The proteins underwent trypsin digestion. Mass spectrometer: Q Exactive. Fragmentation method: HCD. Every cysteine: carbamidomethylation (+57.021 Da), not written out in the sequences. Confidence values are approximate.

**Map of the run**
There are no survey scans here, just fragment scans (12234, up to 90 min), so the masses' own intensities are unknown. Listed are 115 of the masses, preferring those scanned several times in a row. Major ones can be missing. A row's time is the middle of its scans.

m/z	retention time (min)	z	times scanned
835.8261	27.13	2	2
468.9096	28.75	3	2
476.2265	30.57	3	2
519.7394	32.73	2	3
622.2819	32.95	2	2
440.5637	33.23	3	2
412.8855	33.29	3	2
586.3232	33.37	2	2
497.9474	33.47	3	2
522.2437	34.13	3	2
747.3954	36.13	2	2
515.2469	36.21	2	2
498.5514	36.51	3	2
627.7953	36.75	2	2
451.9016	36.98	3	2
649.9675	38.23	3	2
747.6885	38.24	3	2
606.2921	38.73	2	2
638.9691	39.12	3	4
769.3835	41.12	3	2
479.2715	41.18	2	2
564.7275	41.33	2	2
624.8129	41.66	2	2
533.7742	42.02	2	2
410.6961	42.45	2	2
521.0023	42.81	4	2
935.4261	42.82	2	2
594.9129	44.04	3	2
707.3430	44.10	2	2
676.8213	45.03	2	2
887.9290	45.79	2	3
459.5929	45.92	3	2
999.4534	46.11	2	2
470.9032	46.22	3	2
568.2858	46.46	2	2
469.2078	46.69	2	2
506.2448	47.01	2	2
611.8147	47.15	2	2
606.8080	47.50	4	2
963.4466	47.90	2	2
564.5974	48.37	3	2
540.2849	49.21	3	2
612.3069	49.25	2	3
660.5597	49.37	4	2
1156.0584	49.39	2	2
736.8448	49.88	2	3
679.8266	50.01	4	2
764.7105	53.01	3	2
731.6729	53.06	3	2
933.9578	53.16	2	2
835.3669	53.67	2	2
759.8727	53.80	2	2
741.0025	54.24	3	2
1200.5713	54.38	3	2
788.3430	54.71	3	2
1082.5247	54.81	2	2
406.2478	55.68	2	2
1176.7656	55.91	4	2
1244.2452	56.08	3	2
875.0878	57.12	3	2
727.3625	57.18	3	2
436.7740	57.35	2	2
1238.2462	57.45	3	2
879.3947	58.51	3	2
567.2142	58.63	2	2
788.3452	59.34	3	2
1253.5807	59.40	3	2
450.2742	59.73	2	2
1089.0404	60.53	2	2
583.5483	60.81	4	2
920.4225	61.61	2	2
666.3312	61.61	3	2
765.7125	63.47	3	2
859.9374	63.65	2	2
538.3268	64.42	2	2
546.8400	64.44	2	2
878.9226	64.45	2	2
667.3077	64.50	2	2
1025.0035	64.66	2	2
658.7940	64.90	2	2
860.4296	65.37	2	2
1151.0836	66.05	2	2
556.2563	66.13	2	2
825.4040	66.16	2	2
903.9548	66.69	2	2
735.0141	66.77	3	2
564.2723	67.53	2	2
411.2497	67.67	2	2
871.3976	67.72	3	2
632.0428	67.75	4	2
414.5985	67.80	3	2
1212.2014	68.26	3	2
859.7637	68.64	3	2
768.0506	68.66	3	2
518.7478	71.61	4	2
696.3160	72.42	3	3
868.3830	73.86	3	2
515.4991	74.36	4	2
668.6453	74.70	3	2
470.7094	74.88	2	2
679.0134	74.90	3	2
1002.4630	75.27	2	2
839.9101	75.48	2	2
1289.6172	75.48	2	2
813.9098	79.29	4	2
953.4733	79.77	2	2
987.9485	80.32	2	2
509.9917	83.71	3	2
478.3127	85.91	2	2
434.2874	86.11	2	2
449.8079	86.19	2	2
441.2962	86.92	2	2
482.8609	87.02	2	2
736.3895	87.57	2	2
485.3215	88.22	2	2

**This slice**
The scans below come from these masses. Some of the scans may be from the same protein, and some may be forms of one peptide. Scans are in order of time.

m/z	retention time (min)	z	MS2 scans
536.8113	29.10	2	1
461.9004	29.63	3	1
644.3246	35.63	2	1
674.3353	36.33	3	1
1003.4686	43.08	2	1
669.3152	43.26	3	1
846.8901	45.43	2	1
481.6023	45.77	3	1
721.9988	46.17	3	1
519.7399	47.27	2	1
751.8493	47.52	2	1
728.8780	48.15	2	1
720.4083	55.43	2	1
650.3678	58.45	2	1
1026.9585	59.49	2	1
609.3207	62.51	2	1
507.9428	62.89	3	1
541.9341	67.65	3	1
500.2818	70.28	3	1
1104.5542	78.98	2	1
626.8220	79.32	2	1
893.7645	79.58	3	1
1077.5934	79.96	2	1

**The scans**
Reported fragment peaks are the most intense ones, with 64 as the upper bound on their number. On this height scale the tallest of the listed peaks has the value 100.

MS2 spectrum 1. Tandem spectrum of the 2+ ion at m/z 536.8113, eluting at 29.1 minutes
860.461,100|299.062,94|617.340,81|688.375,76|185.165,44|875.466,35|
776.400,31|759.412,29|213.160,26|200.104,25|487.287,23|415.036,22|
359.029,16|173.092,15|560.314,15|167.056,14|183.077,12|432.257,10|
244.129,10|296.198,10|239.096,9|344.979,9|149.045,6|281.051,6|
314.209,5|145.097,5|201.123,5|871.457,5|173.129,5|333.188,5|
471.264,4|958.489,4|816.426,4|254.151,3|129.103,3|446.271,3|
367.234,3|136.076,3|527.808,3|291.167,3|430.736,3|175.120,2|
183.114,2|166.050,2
Peptide call: LVTAAGGAVTGR (confidence 0.99)
Peak annotations:
- internal-TA-CO, 145.10
- internal-TA, 173.09
- internal-VT-CO, 173.13
- y1, 175.12
- internal-VT-H2O, 183.11
- a2, 185.17
- internal-AAG, 200.10
- internal-VT, 201.12
- b2, 213.16
- internal-TAA, 244.13
- b3-H2O, 296.20
- b3, 314.21
- y3, 333.19
- b4-H2O, 367.23
- y10(2+), 430.74
- y4, 432.26
- y11-H2O(2+), 471.26
- precursor-H2O(2+), 527.81
- y6, 560.31
- y7, 617.34
- y8, 688.38
- y9, 759.41
- y10, 860.46

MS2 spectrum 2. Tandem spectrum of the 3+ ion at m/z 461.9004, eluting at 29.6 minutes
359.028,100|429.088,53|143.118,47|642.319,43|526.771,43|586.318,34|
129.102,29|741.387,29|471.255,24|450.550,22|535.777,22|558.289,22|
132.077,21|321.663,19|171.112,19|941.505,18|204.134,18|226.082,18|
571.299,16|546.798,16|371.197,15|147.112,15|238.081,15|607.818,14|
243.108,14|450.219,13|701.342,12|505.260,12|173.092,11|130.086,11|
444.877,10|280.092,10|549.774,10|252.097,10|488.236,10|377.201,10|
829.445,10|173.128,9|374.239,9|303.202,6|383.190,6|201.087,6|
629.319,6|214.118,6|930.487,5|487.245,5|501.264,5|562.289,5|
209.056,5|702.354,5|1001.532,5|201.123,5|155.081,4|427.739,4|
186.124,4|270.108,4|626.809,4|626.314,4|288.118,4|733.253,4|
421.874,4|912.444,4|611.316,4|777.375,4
Peptide call: NQAESLVHQTEK (confidence 0.99)
Peak annotations:
- y1-H2O, 129.10
- y1-NH3, 130.09
- y1, 147.11
- b2-NH3, 226.08
- b2, 243.11
- internal-AES-H2O, 270.11
- internal-AES, 288.12
- y5(2+), 321.66
- y6(2+), 371.20
- y3, 377.20
- y7(2+), 427.74
- y8(2+), 471.26
- y4-H2O, 487.25
- y4-NH3, 488.24
- y4, 505.26
- y9-H2O(2+), 526.77
- y9(2+), 535.78
- y10-H2O(2+), 562.29
- y10(2+), 571.30
- y11-H2O(2+), 626.31
- y11-NH3(2+), 626.81
- y5, 642.32
- y6, 741.39
- y8, 941.51

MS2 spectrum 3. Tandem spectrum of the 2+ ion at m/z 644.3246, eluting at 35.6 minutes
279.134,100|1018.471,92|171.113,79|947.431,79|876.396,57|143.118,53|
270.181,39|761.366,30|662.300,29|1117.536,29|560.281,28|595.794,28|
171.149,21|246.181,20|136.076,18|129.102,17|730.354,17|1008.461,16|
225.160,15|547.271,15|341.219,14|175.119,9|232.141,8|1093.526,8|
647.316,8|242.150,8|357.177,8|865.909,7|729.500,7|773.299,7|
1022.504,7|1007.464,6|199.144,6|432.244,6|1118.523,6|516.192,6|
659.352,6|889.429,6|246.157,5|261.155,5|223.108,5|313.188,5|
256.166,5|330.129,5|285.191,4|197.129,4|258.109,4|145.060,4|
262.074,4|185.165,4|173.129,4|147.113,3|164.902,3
Peptide call: AVVAADVDDADVK (confidence 0.99)
Peak annotations:
- y1-H2O, 129.10
- a2, 143.12
- y1, 147.11
- b2, 171.11
- internal-VV-CO, 171.15
- internal-VV, 199.14
- internal-VAA, 242.15
- y2, 246.18
- internal-AAD, 258.11
- b3, 270.18
- internal-DVD, 330.13
- b4, 341.22
- internal-VAAD, 357.18
- y4, 432.24
- y5, 547.27
- y6, 662.30
- y7, 761.37
- y8, 876.40
- y9, 947.43
- y10, 1018.47
- y11, 1117.54

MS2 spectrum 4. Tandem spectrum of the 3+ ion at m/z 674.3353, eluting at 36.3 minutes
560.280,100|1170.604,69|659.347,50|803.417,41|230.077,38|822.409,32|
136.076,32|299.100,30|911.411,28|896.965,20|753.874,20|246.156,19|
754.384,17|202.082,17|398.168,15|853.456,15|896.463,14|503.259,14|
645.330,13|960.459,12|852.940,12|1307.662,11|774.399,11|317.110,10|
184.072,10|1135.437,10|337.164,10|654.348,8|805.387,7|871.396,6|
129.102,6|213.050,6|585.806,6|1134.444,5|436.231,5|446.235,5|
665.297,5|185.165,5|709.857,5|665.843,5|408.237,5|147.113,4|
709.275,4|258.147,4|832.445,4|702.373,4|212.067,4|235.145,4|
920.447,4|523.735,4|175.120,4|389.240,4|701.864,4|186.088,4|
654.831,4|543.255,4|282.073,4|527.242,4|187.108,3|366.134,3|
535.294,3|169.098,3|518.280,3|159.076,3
Peptide call: NDSVVAQHPIADQQEIEK (confidence 0.99)
Peak annotations:
- y1-H2O, 129.10
- y1, 147.11
- internal-SV-H2O, 169.10
- internal-SV, 187.11
- a2, 202.08
- b2-H2O, 212.07
- b2-NH3, 213.05
- b2, 230.08
- y2-H2O, 258.15
- b3-H2O, 299.10
- b3, 317.11
- internal-AQH, 337.16
- y3, 389.24
- b4-H2O, 398.17
- internal-VAQH, 436.23
- y4, 518.28
- y10(2+), 585.81
- y11-H2O(2+), 645.33
- y12-NH3(2+), 709.86
- y13(2+), 753.87
- y6, 774.40
- y14(2+), 803.42
- y16(2+), 896.46
- y16(2+) 13C, 896.97
- y8, 960.46
- y10, 1170.60
- y11, 1307.66

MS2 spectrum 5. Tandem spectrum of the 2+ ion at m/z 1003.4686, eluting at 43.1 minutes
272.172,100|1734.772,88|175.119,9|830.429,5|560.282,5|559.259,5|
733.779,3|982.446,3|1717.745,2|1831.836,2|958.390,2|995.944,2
Peptide call: FSTVAGEQGSPDTWRDPR (confidence 0.60)
Peak annotations:
- y1, 175.12
- y2, 272.17
- y6, 830.43
- b16-NH3, 1717.75
- b16, 1734.77
- b17, 1831.84

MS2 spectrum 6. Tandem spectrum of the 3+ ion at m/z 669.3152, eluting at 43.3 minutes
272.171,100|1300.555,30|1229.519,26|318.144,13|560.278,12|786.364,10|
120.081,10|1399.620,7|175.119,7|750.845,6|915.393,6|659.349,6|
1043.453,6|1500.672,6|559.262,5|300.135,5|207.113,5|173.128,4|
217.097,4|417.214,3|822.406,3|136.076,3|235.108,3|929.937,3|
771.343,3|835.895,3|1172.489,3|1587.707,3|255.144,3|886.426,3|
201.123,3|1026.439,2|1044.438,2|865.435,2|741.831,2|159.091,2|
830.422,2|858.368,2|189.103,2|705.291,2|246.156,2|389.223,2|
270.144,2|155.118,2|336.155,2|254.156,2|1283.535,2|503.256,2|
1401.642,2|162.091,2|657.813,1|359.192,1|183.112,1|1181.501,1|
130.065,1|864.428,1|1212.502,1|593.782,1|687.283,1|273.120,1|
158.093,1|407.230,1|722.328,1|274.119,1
Peptide call: FSTVAGEQGSPDTWRDPR (confidence 0.99)
Peak annotations:
- F immonium, 120.08
- y1-NH3, 158.09
- W immonium, 159.09
- internal-TV-CO, 173.13
- y1, 175.12
- internal-TV-H2O, 183.11
- internal-TV, 201.12
- a2, 207.11
- b2-H2O, 217.10
- b2, 235.11
- y2-NH3, 255.14
- y2, 272.17
- internal-QGS, 273.12
- b3-H2O, 318.14
- b3, 336.16
- internal-STVA, 359.19
- b4-H2O, 417.21
- internal-DTWR, 559.26
- y10(2+), 593.78
- y11(2+), 657.81
- y12(2+), 722.33
- y13-H2O(2+), 741.83
- y13(2+), 750.85
- internal-PDTWRD, 771.34
- y14(2+), 786.36
- y6, 830.42
- y15(2+), 835.90
- y16(2+), 886.43
- y17(2+), 929.94
- y13, 1500.67

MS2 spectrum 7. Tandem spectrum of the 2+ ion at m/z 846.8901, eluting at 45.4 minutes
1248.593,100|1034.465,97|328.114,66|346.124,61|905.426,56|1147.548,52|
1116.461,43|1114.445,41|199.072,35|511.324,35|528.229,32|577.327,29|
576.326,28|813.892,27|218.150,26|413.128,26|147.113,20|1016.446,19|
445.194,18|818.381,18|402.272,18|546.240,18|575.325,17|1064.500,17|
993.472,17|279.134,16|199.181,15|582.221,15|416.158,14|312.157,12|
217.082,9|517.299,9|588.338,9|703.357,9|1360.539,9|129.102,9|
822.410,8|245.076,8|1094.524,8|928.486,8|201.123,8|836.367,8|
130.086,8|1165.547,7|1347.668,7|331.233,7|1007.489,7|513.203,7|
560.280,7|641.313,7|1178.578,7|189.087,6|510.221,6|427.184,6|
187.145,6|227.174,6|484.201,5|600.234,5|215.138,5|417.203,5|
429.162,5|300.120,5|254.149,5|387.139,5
Peptide call: DTEVTIESDDADALAK (confidence 0.99)
Peak annotations:
- y1-H2O, 129.10
- y1-NH3, 130.09
- y1, 147.11
- internal-TI-CO, 187.15
- a2, 189.09
- b2-H2O, 199.07
- y2-NH3, 201.12
- internal-TI, 215.14
- b2, 217.08
- y2, 218.15
- b3-H2O, 328.11
- y3, 331.23
- b3, 346.12
- y4, 402.27
- b4-H2O, 427.18
- b4, 445.19
- y5, 517.30
- b5-H2O, 528.23
- b5, 546.24
- y6, 588.34
- b6-H2O, 641.31
- y7, 703.36
- y8, 818.38
- y9, 905.43
- y10-H2O, 1016.45
- y10, 1034.47
- y11, 1147.55
- y12, 1248.59
- y13, 1347.67

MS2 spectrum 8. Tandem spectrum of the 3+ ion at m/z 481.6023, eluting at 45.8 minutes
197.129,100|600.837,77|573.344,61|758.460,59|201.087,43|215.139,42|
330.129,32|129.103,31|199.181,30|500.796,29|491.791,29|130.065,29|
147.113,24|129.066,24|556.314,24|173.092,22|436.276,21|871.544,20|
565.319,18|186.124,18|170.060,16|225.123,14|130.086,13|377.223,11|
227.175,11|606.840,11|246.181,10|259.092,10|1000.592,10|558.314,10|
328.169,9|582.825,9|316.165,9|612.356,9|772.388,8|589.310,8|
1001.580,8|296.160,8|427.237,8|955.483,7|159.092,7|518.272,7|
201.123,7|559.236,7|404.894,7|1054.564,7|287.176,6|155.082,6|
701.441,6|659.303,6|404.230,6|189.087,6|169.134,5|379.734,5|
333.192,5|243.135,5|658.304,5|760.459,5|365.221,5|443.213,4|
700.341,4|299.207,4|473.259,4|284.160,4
Peptide call: EIAEEIGKPVMVK (confidence 0.99)
Peak annotations:
- y1-H2O, 129.10
- y1-NH3, 130.09
- y1, 147.11
- internal-PV-CO, 169.13
- internal-AE-CO, 173.09
- internal-GK, 186.12
- internal-PV, 197.13
- internal-AE, 201.09
- a2, 215.14
- b2-H2O, 225.12
- b2, 243.14
- y2, 246.18
- internal-EE, 259.09
- y5(2+), 287.18
- b3-H2O, 296.16
- internal-IGK, 299.21
- internal-PVM, 328.17
- internal-AEE, 330.13
- y3, 377.22
- y7(2+), 379.73
- internal-PVMV, 427.24
- y8(2+), 436.28
- b4, 443.21
- y9-H2O(2+), 491.79
- y9(2+), 500.80
- y5-NH3, 556.31
- y10(2+), 565.32
- y5, 573.34
- y11(2+), 600.84
- y6, 701.44
- y7, 758.46
- y8, 871.54
- y9, 1000.59

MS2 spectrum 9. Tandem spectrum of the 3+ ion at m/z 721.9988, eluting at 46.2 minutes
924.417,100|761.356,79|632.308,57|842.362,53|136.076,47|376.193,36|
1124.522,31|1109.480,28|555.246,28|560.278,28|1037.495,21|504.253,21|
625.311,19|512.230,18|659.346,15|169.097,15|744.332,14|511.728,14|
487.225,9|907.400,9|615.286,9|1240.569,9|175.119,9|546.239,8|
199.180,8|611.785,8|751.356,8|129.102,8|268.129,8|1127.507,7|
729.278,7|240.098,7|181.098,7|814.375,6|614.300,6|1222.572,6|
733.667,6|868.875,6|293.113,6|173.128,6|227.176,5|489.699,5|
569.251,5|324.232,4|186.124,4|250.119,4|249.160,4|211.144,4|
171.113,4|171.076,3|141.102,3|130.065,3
Peptide call: ICTHLGCPTSLYEQQSNR (confidence 0.99)
Peak annotations:
- Y immonium, 136.08
- internal-LG, 171.11
- y1, 175.12
- internal-YE, 293.11
- y3, 376.19
- y4-NH3, 487.23
- y4, 504.25
- b9-H2O(2+), 511.73
- b4, 512.23
- b10-H2O(2+), 555.25
- b11-H2O(2+), 611.79
- y5-H2O, 614.30
- y5-NH3, 615.29
- b5, 625.31
- y5, 632.31
- y6-NH3, 744.33
- y6, 761.36
- b7, 842.36
- y7-NH3, 907.40
- y7, 924.42
- y8, 1037.50
- b10-H2O, 1109.48
- y9, 1124.52
- b10, 1127.51
- b11-H2O, 1222.57
- b11, 1240.57

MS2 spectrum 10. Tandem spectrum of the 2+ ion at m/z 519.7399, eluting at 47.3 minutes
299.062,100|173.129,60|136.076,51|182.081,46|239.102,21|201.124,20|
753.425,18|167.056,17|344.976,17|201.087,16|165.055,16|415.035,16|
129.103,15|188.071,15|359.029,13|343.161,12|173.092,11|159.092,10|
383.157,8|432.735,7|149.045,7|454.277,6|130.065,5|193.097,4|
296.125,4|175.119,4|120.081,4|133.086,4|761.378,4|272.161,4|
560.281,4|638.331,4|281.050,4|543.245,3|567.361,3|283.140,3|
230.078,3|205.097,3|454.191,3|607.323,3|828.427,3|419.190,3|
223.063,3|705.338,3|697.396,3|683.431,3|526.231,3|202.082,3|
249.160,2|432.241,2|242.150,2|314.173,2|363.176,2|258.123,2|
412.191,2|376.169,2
Peptide call: AELGGDLSGGY (confidence 0.99)
Peak annotations:
- Y immonium, 136.08
- a2, 173.09
- y1, 182.08
- b2, 201.09
- internal-SGG, 202.08
- internal-GGD, 230.08
- y2, 239.10
- y3, 296.13
- b3, 314.17
- internal-LGGD, 343.16
- y4, 383.16
- b6, 543.25

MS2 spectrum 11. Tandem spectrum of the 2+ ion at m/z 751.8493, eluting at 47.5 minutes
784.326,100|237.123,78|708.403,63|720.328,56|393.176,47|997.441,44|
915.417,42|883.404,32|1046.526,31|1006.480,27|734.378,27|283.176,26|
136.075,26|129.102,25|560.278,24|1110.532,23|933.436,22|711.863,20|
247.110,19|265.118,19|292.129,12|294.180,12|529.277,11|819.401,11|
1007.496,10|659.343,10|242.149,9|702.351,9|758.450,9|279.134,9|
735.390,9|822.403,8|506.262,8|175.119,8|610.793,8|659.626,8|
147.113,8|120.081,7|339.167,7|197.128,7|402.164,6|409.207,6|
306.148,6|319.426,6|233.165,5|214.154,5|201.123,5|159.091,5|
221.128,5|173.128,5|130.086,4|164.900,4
Peptide call: TYQLNVGGNM[Oxidation]DFK (confidence 0.99)
Peak annotations:
- F immonium, 120.08
- y1-H2O, 129.10
- y1-NH3, 130.09
- Y immonium, 136.08
- y1, 147.11
- internal-QL-CO, 214.15
- a2, 237.12
- internal-QL, 242.15
- b2-H2O, 247.11
- b2, 265.12
- internal-YQ, 292.13
- y2, 294.18
- b3, 393.18
- y3, 409.21
- b4, 506.26
- y11-H2O(2+), 610.79
- b6-NH3, 702.35
- y7-CH4SO, 720.33
- y7, 784.33
- y8-CH4SO, 819.40
- y8, 883.40
- y9-CH4SO, 933.44
- y9, 997.44
- y10-CH4SO, 1046.53
- y10, 1110.53

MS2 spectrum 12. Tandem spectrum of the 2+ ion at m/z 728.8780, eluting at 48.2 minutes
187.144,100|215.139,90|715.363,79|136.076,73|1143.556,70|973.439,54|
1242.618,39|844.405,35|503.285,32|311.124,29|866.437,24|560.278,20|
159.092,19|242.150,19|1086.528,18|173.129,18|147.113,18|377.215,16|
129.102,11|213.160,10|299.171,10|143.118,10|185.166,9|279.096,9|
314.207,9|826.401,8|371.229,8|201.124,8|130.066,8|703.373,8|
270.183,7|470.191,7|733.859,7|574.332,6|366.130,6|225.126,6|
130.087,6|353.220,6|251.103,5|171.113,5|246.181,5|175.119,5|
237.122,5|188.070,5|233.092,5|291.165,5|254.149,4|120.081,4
Peptide call: TIVGLEEPDAGEVK (confidence 0.99)
Peak annotations:
- y1-H2O, 129.10
- y1-NH3, 130.09
- internal-GL-CO, 143.12
- y1, 147.11
- internal-GL, 171.11
- internal-IV-CO, 185.17
- a2, 187.14
- internal-IV, 213.16
- b2, 215.14
- y2, 246.18
- internal-IVG, 270.18
- b3, 314.21
- b4-H2O, 353.22
- b4, 371.23
- internal-PDAGE, 470.19
- y5, 503.29
- y7, 715.36
- y8-H2O, 826.40
- y8, 844.41
- y9, 973.44
- y10, 1086.53
- y11, 1143.56
- y12, 1242.62

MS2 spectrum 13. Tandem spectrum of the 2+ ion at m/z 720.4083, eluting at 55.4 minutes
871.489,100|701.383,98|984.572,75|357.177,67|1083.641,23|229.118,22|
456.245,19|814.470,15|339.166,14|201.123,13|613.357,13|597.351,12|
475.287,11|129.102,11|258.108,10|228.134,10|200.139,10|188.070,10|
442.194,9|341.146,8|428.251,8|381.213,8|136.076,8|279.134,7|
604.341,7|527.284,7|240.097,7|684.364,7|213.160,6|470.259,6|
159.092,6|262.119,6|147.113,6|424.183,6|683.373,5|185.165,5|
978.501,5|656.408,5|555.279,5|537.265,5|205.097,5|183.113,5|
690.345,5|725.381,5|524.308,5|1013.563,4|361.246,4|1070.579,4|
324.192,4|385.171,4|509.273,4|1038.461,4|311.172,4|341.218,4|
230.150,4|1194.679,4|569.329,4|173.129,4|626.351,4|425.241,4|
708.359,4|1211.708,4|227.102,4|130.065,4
Peptide call: VEQVLGLPENTLK (confidence 0.99)
Peak annotations:
- y1-H2O, 129.10
- y1, 147.11
- internal-VL-CO, 185.17
- internal-QV-CO, 200.14
- a2, 201.12
- internal-VL, 213.16
- internal-PE, 227.10
- internal-QV, 228.13
- b2, 229.12
- internal-EQ-H2O, 240.10
- internal-EQ, 258.11
- b3-H2O, 339.17
- internal-PEN, 341.15
- internal-QVL, 341.22
- b3, 357.18
- y3, 361.25
- a4, 428.25
- internal-PENT, 442.19
- b4, 456.25
- internal-EQVL, 470.26
- y4, 475.29
- internal-PENTL, 555.28
- b5, 569.33
- y11-H2O(2+), 597.35
- b6, 626.35
- y6-H2O, 683.37
- y6, 701.38
- y7, 814.47
- y8, 871.49
- y9, 984.57
- y10, 1083.64
- y11-NH3, 1194.68
- y11, 1211.71

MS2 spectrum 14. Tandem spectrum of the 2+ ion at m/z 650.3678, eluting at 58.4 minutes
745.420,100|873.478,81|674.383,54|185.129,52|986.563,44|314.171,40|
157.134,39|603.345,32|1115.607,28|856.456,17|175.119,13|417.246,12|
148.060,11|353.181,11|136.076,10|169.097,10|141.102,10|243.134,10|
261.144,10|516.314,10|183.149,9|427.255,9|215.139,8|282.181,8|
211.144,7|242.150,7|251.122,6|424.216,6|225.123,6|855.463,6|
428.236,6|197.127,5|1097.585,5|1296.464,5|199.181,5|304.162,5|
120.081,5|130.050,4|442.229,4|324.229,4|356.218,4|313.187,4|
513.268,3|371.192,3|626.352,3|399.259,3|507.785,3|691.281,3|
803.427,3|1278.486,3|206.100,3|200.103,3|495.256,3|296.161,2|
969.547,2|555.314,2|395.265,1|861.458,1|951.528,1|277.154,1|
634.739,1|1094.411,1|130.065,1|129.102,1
Peptide call: ALELQAASVLER (confidence 0.99)
Peak annotations:
- a2, 157.13
- y1, 175.12
- b2, 185.13
- internal-QA, 200.10
- internal-LE-CO, 215.14
- internal-LE-H2O, 225.12
- internal-LQ, 242.15
- internal-LE, 243.13
- b3-H2O, 296.16
- y2, 304.16
- internal-LQA, 313.19
- b3, 314.17
- internal-ELQ-H2O, 353.18
- internal-LEL, 356.22
- internal-ELQ, 371.19
- a4, 399.26
- y3, 417.25
- b4, 427.26
- y8-H2O(2+), 428.24
- internal-ELQA, 442.23
- y4, 516.31
- b5, 555.31
- y5, 603.35
- b6, 626.35
- y6, 674.38
- y7, 745.42
- y8-H2O, 855.46
- y8-NH3, 856.46
- y8, 873.48
- y9, 986.56
- y10-H2O, 1097.59
- y10, 1115.61

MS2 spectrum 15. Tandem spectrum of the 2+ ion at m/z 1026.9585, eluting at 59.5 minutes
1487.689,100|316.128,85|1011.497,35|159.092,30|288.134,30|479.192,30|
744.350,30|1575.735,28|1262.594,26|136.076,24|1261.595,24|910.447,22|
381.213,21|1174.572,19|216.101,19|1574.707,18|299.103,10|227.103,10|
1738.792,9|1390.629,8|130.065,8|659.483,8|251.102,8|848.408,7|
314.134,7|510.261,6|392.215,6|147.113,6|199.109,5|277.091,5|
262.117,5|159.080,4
Peptide call: WEYSPESYTGTELEYAK (confidence 0.99)
Peak annotations:
- Y immonium, 136.08
- y1, 147.11
- W immonium, 159.09
- internal-PE-CO, 199.11
- internal-PE, 227.10
- internal-YS, 251.10
- a2, 288.13
- internal-SPE, 314.13
- b2, 316.13
- y3, 381.21
- b3, 479.19
- y4, 510.26
- y13(2+), 744.35
- y8, 910.45
- y9, 1011.50
- y10, 1174.57
- y11, 1261.60
- y11 13C, 1262.59
- y12, 1390.63
- y13, 1487.69
- y14, 1574.71

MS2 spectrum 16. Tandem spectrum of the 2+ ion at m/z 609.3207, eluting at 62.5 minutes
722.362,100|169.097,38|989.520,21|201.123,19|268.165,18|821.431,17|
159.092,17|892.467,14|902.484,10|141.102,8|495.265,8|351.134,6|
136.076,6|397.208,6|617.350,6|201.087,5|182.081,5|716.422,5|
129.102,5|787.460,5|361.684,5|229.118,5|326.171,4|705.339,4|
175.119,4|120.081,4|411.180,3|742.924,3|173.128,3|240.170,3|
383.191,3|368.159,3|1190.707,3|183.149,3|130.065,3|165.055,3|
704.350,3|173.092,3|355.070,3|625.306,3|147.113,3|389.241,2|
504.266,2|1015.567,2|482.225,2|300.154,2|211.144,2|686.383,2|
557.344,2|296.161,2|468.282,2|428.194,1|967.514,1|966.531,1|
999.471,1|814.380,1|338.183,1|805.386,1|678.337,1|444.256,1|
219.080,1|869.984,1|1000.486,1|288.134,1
Peptide call: DLPAVPTWYR (confidence 0.99)
Peak annotations:
- Y immonium, 136.08
- internal-PA-CO, 141.10
- W immonium, 159.09
- internal-PA, 169.10
- y1, 175.12
- internal-LP-CO, 183.15
- a2, 201.12
- internal-LP, 211.14
- b2, 229.12
- internal-PAV, 268.17
- internal-TW, 288.13
- b3, 326.17
- y2, 338.18
- y5(2+), 361.68
- b4, 397.21
- y8(2+), 495.27
- y4, 625.31
- y5-H2O, 704.35
- y5-NH3, 705.34
- y5, 722.36
- y6, 821.43
- y7, 892.47
- y8, 989.52

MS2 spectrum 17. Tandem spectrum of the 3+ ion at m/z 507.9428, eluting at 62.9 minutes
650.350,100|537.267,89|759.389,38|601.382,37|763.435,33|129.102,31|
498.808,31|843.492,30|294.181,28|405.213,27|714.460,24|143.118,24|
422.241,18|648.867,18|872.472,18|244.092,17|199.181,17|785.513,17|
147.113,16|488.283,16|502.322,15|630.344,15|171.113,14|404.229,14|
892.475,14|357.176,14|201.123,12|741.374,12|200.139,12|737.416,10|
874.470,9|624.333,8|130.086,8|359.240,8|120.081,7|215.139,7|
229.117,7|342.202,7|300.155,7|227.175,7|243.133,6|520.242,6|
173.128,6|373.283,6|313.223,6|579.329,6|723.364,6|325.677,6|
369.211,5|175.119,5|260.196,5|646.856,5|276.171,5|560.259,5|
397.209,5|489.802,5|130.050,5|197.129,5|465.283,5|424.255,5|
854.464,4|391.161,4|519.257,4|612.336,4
Peptide call: AKLSTEELLDQFK (confidence 0.99)
Peak annotations:
- F immonium, 120.08
- y1-H2O, 129.10
- y1-NH3, 130.09
- y1, 147.11
- internal-LS-CO, 173.13
- internal-LL-CO, 199.18
- b2, 200.14
- internal-LS, 201.12
- internal-EL-CO, 215.14
- internal-LL, 227.18
- internal-LD, 229.12
- internal-EL, 243.13
- internal-DQ, 244.09
- y2-H2O, 276.17
- y2, 294.18
- b3, 313.22
- y5(2+), 325.68
- internal-LLD, 342.20
- internal-LDQ, 357.18
- internal-DQF, 391.16
- y3-H2O, 404.23
- y3-NH3, 405.21
- y3, 422.24
- y4-H2O, 519.26
- y4-NH3, 520.24
- y4, 537.27
- b6-H2O, 612.34
- b6, 630.34
- y5, 650.35
- b7-H2O, 741.37
- b7, 759.39
- y6, 763.44
- b8-H2O, 854.46
- b8, 872.47
- y7-H2O, 874.47
- y7, 892.48

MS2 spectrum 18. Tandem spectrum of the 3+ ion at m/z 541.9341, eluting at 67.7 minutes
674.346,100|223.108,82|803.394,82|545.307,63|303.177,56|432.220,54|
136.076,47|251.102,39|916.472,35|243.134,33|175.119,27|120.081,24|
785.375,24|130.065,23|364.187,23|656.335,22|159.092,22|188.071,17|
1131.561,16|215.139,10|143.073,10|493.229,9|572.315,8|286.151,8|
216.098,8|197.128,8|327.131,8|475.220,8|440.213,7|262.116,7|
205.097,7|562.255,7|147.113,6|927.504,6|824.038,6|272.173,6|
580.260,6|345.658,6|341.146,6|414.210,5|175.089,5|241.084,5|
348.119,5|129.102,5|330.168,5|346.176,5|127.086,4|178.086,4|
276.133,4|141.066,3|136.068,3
Peptide call: SYLESQLEELEQR (confidence 0.99)
Peak annotations:
- Y immonium, 136.08
- y1, 175.12
- internal-LE-CO, 215.14
- internal-SQ, 216.10
- a2, 223.11
- internal-LE, 243.13
- b2, 251.10
- y2-NH3, 286.15
- y2, 303.18
- internal-LES, 330.17
- b3-H2O, 346.18
- b3, 364.19
- y3-H2O, 414.21
- y3, 432.22
- b4-H2O, 475.22
- b4, 493.23
- y4, 545.31
- b5-H2O, 562.26
- b5, 580.26
- y5-H2O, 656.34
- y5, 674.35
- y6-H2O, 785.38
- y6, 803.39
- y7, 916.47
- y9, 1131.56

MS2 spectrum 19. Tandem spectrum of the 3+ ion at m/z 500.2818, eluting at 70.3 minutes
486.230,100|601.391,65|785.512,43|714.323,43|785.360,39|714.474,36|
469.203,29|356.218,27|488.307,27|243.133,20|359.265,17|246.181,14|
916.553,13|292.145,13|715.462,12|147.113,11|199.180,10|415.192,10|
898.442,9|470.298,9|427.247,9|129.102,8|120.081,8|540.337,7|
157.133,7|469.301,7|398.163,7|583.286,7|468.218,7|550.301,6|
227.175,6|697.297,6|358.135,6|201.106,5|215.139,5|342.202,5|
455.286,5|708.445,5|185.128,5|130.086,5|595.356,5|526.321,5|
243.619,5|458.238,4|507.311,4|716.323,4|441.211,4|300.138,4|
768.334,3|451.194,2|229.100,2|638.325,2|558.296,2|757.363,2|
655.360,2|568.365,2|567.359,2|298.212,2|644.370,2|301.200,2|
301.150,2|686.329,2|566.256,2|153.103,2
Peptide call: KGDNAPMAIIELVK (confidence 0.99)
Peak annotations:
- y1-H2O, 129.10
- y1-NH3, 130.09
- y1, 147.11
- internal-AI-CO, 157.13
- internal-AI, 185.13
- internal-II-CO, 199.18
- internal-PM-CO, 201.11
- internal-IE-CO, 215.14
- internal-II, 227.18
- internal-PM, 229.10
- internal-IE, 243.13
- b5(2+), 243.62
- y2, 246.18
- b6(2+), 292.15
- internal-AII, 298.21
- internal-APM, 300.14
- b3, 301.15
- y5(2+), 301.20
- internal-ELV, 342.20
- internal-IIE, 356.22
- internal-GDNA, 358.14
- y3, 359.27
- b4-NH3, 398.16
- b4, 415.19
- b9-NH3(2+), 441.21
- internal-IELV, 455.29
- a5, 458.24
- b5-H2O, 468.22
- b5-NH3, 469.20
- internal-IIEL, 469.30
- y4-H2O, 470.30
- b5, 486.23
- y4, 488.31
- y9(2+), 507.31
- b6-NH3, 566.26
- b6, 583.29
- y5, 601.39
- a7, 686.33
- b7-NH3, 697.30
- b7, 714.32
- y6, 714.47
- a8, 757.36
- b8-NH3, 768.33
- b8, 785.36
- y7, 785.51
- b9, 898.44
- y8, 916.55

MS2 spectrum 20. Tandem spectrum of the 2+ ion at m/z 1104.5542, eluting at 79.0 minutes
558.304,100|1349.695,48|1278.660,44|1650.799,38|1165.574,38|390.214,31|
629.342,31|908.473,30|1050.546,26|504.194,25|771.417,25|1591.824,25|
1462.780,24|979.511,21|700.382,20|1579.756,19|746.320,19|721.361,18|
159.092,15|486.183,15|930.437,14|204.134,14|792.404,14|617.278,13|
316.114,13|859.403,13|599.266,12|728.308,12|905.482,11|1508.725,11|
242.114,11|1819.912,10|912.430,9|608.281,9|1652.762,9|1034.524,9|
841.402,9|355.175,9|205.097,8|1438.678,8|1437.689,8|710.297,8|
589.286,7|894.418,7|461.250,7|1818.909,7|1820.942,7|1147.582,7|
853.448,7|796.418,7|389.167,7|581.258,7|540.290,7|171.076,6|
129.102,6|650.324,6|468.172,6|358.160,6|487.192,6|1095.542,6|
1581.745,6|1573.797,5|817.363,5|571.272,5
Peptide call: STAEDIELALDAAHAAAPAWGK (confidence 0.99)
Peak annotations:
- y1-H2O, 129.10
- W immonium, 159.09
- b2-H2O, 171.08
- y2, 204.13
- b3-H2O, 242.11
- internal-AED, 316.11
- internal-PAW, 355.18
- internal-EDI, 358.16
- b4, 389.17
- y3, 390.21
- y4, 461.25
- b5-H2O, 486.18
- b5, 504.19
- y5, 558.30
- a6, 589.29
- b6-H2O, 599.27
- b6, 617.28
- y6, 629.34
- y7, 700.38
- b7-H2O, 728.31
- b7, 746.32
- y8, 771.42
- y16(2+), 796.42
- b8-H2O, 841.40
- b8, 859.40
- y9, 908.47
- b9-H2O, 912.43
- b9, 930.44
- y10, 979.51
- y11, 1050.55
- precursor-H2O(2+), 1095.54
- y12, 1165.57
- y13, 1278.66
- y14, 1349.70
- b14, 1437.69
- y15, 1462.78
- b15, 1508.73
- b16, 1579.76
- y16, 1591.82
- b17, 1650.80

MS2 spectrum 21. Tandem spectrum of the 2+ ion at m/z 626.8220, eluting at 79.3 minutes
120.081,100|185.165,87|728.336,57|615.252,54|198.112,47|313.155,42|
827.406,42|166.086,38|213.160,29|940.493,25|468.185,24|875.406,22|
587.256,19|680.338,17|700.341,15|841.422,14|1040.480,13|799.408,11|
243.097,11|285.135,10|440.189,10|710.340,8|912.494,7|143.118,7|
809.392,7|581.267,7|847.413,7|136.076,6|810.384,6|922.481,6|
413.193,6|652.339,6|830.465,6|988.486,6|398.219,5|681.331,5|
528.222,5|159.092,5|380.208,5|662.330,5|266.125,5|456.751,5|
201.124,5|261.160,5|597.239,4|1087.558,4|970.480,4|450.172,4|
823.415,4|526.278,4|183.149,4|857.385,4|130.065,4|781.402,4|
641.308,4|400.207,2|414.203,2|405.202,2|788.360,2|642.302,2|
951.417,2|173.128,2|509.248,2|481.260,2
Peptide call: VLSDQHFIFF (confidence 0.95)
Peak annotations:
- F immonium, 120.08
- y1, 166.09
- internal-LS-CO, 173.13
- a2, 185.17
- internal-LS, 201.12
- b2, 213.16
- internal-FI, 261.16
- internal-QH, 266.13
- internal-HF, 285.14
- y2, 313.16
- internal-HFI, 398.22
- b7-H2O(2+), 405.20
- internal-QHF, 413.19
- b7(2+), 414.20
- internal-SDQH, 468.19
- internal-QHFI, 526.28
- internal-DQHF, 528.22
- a6, 652.34
- b6-H2O, 662.33
- b6, 680.34
- a7, 799.41
- b7-H2O, 809.39
- b7-NH3, 810.38
- b7, 827.41
- a8, 912.49
- b8-H2O, 922.48
- b8, 940.49
- y8, 1040.48
- b9, 1087.56

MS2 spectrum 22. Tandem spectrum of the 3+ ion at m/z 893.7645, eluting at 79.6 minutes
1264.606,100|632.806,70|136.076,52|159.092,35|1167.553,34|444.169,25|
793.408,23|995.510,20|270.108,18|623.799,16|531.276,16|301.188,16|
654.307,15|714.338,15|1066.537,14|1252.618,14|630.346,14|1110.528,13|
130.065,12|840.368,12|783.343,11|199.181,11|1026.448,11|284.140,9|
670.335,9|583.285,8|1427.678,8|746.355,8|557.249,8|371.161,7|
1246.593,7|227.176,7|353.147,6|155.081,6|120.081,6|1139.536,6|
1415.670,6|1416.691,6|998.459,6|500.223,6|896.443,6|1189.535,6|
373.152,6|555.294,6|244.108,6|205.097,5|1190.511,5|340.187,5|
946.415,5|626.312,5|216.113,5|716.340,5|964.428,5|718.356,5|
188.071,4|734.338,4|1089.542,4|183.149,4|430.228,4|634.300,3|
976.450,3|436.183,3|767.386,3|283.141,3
Peptide call: ILPWCPIEGWYPGDTTYVTEGPK (confidence 0.99)
Peak annotations:
- Y immonium, 136.08
- internal-PG, 155.08
- W immonium, 159.09
- a2, 199.18
- internal-GW-CO, 216.11
- b2, 227.18
- internal-GW, 244.11
- internal-PGD, 270.11
- internal-PW, 284.14
- y3, 301.19
- internal-PIE, 340.19
- internal-EGW, 373.15
- y4, 430.23
- internal-PWC, 444.17
- y5, 531.28
- internal-PIEGW, 583.29
- y12-H2O(2+), 623.80
- y6, 630.35
- y12(2+), 632.81
- internal-PWCPI, 654.31
- b5, 670.34
- y13(2+), 714.34
- internal-PIEGWY, 746.36
- b6, 767.39
- internal-PWCPIE, 783.34
- y7, 793.41
- y9, 995.51
- b9, 1066.54
- y10, 1110.53
- y11, 1167.55
- y12-H2O, 1246.59
- b10, 1252.62
- y12, 1264.61
- b11, 1415.67
- y13, 1427.68

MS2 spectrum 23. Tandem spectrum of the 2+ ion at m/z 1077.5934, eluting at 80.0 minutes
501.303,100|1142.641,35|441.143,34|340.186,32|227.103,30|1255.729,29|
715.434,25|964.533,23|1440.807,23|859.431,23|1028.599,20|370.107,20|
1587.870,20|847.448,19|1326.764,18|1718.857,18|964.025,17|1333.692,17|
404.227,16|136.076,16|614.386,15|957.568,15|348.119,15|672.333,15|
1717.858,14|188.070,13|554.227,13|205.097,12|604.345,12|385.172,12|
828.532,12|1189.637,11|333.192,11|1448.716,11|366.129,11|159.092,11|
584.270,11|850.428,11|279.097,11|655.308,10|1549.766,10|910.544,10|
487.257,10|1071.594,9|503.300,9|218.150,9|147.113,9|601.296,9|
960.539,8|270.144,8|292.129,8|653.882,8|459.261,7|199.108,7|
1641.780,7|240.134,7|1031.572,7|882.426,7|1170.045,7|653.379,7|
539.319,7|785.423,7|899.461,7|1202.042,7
Peptide call: GAVPELFNALNAEITLPSVAK (confidence 0.99)
Peak annotations:
- y1, 147.11
- y2, 218.15
- internal-PEL, 340.19
- internal-PELF, 487.26
- y5, 501.30
- internal-PELFN, 601.30
- y6, 614.39
- internal-PELFNA, 672.33
- y7, 715.43
- b9, 899.46
- y9, 957.57
- y18(2+), 964.03
- y18(2+) 13C, 964.53
- y10, 1028.60
- y11, 1142.64
- y12, 1255.73
- y13, 1326.76
- y14, 1440.81
- y15, 1587.87
Probably co-isolated: YDSAPATDGSGTALGWTVAWK (2+), giving b2 279.10, y2 333.19, b3 366.13, y3 404.23, y4 503.30, y5 604.35, y7 847.45, y9 1031.57, y11 1189.64, y13 1333.69, y14 1448.72, y15 1549.77, y17 1717.86

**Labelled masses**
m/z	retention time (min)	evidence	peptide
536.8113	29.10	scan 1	LVTAAGGAVTGR
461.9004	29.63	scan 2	NQAESLVHQTEK
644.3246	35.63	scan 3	AVVAADVDDADVK
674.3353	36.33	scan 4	NDSVVAQHPIADQQEIEK
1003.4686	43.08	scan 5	FSTVAGEQGSPDTWRDPR (uncertain)
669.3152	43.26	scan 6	FSTVAGEQGSPDTWRDPR
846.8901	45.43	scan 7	DTEVTIESDDADALAK
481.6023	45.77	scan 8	EIAEEIGKPVMVK
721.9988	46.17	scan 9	ICTHLGCPTSLYEQQSNR
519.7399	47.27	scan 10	AELGGDLSGGY
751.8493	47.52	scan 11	TYQLNVGGNM[Oxidation]DFK
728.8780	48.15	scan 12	TIVGLEEPDAGEVK
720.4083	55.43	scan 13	VEQVLGLPENTLK
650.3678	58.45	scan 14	ALELQAASVLER
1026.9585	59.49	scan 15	WEYSPESYTGTELEYAK
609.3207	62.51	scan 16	DLPAVPTWYR
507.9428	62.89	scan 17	AKLSTEELLDQFK
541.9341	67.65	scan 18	SYLESQLEELEQR
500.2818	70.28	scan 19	KGDNAPMAIIELVK
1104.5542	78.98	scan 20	STAEDIELALDAAHAAAPAWGK
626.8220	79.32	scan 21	VLSDQHFIFF
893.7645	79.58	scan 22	ILPWCPIEGWYPGDTTYVTEGPK
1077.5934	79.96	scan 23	GAVPELFNALNAEITLPSVAK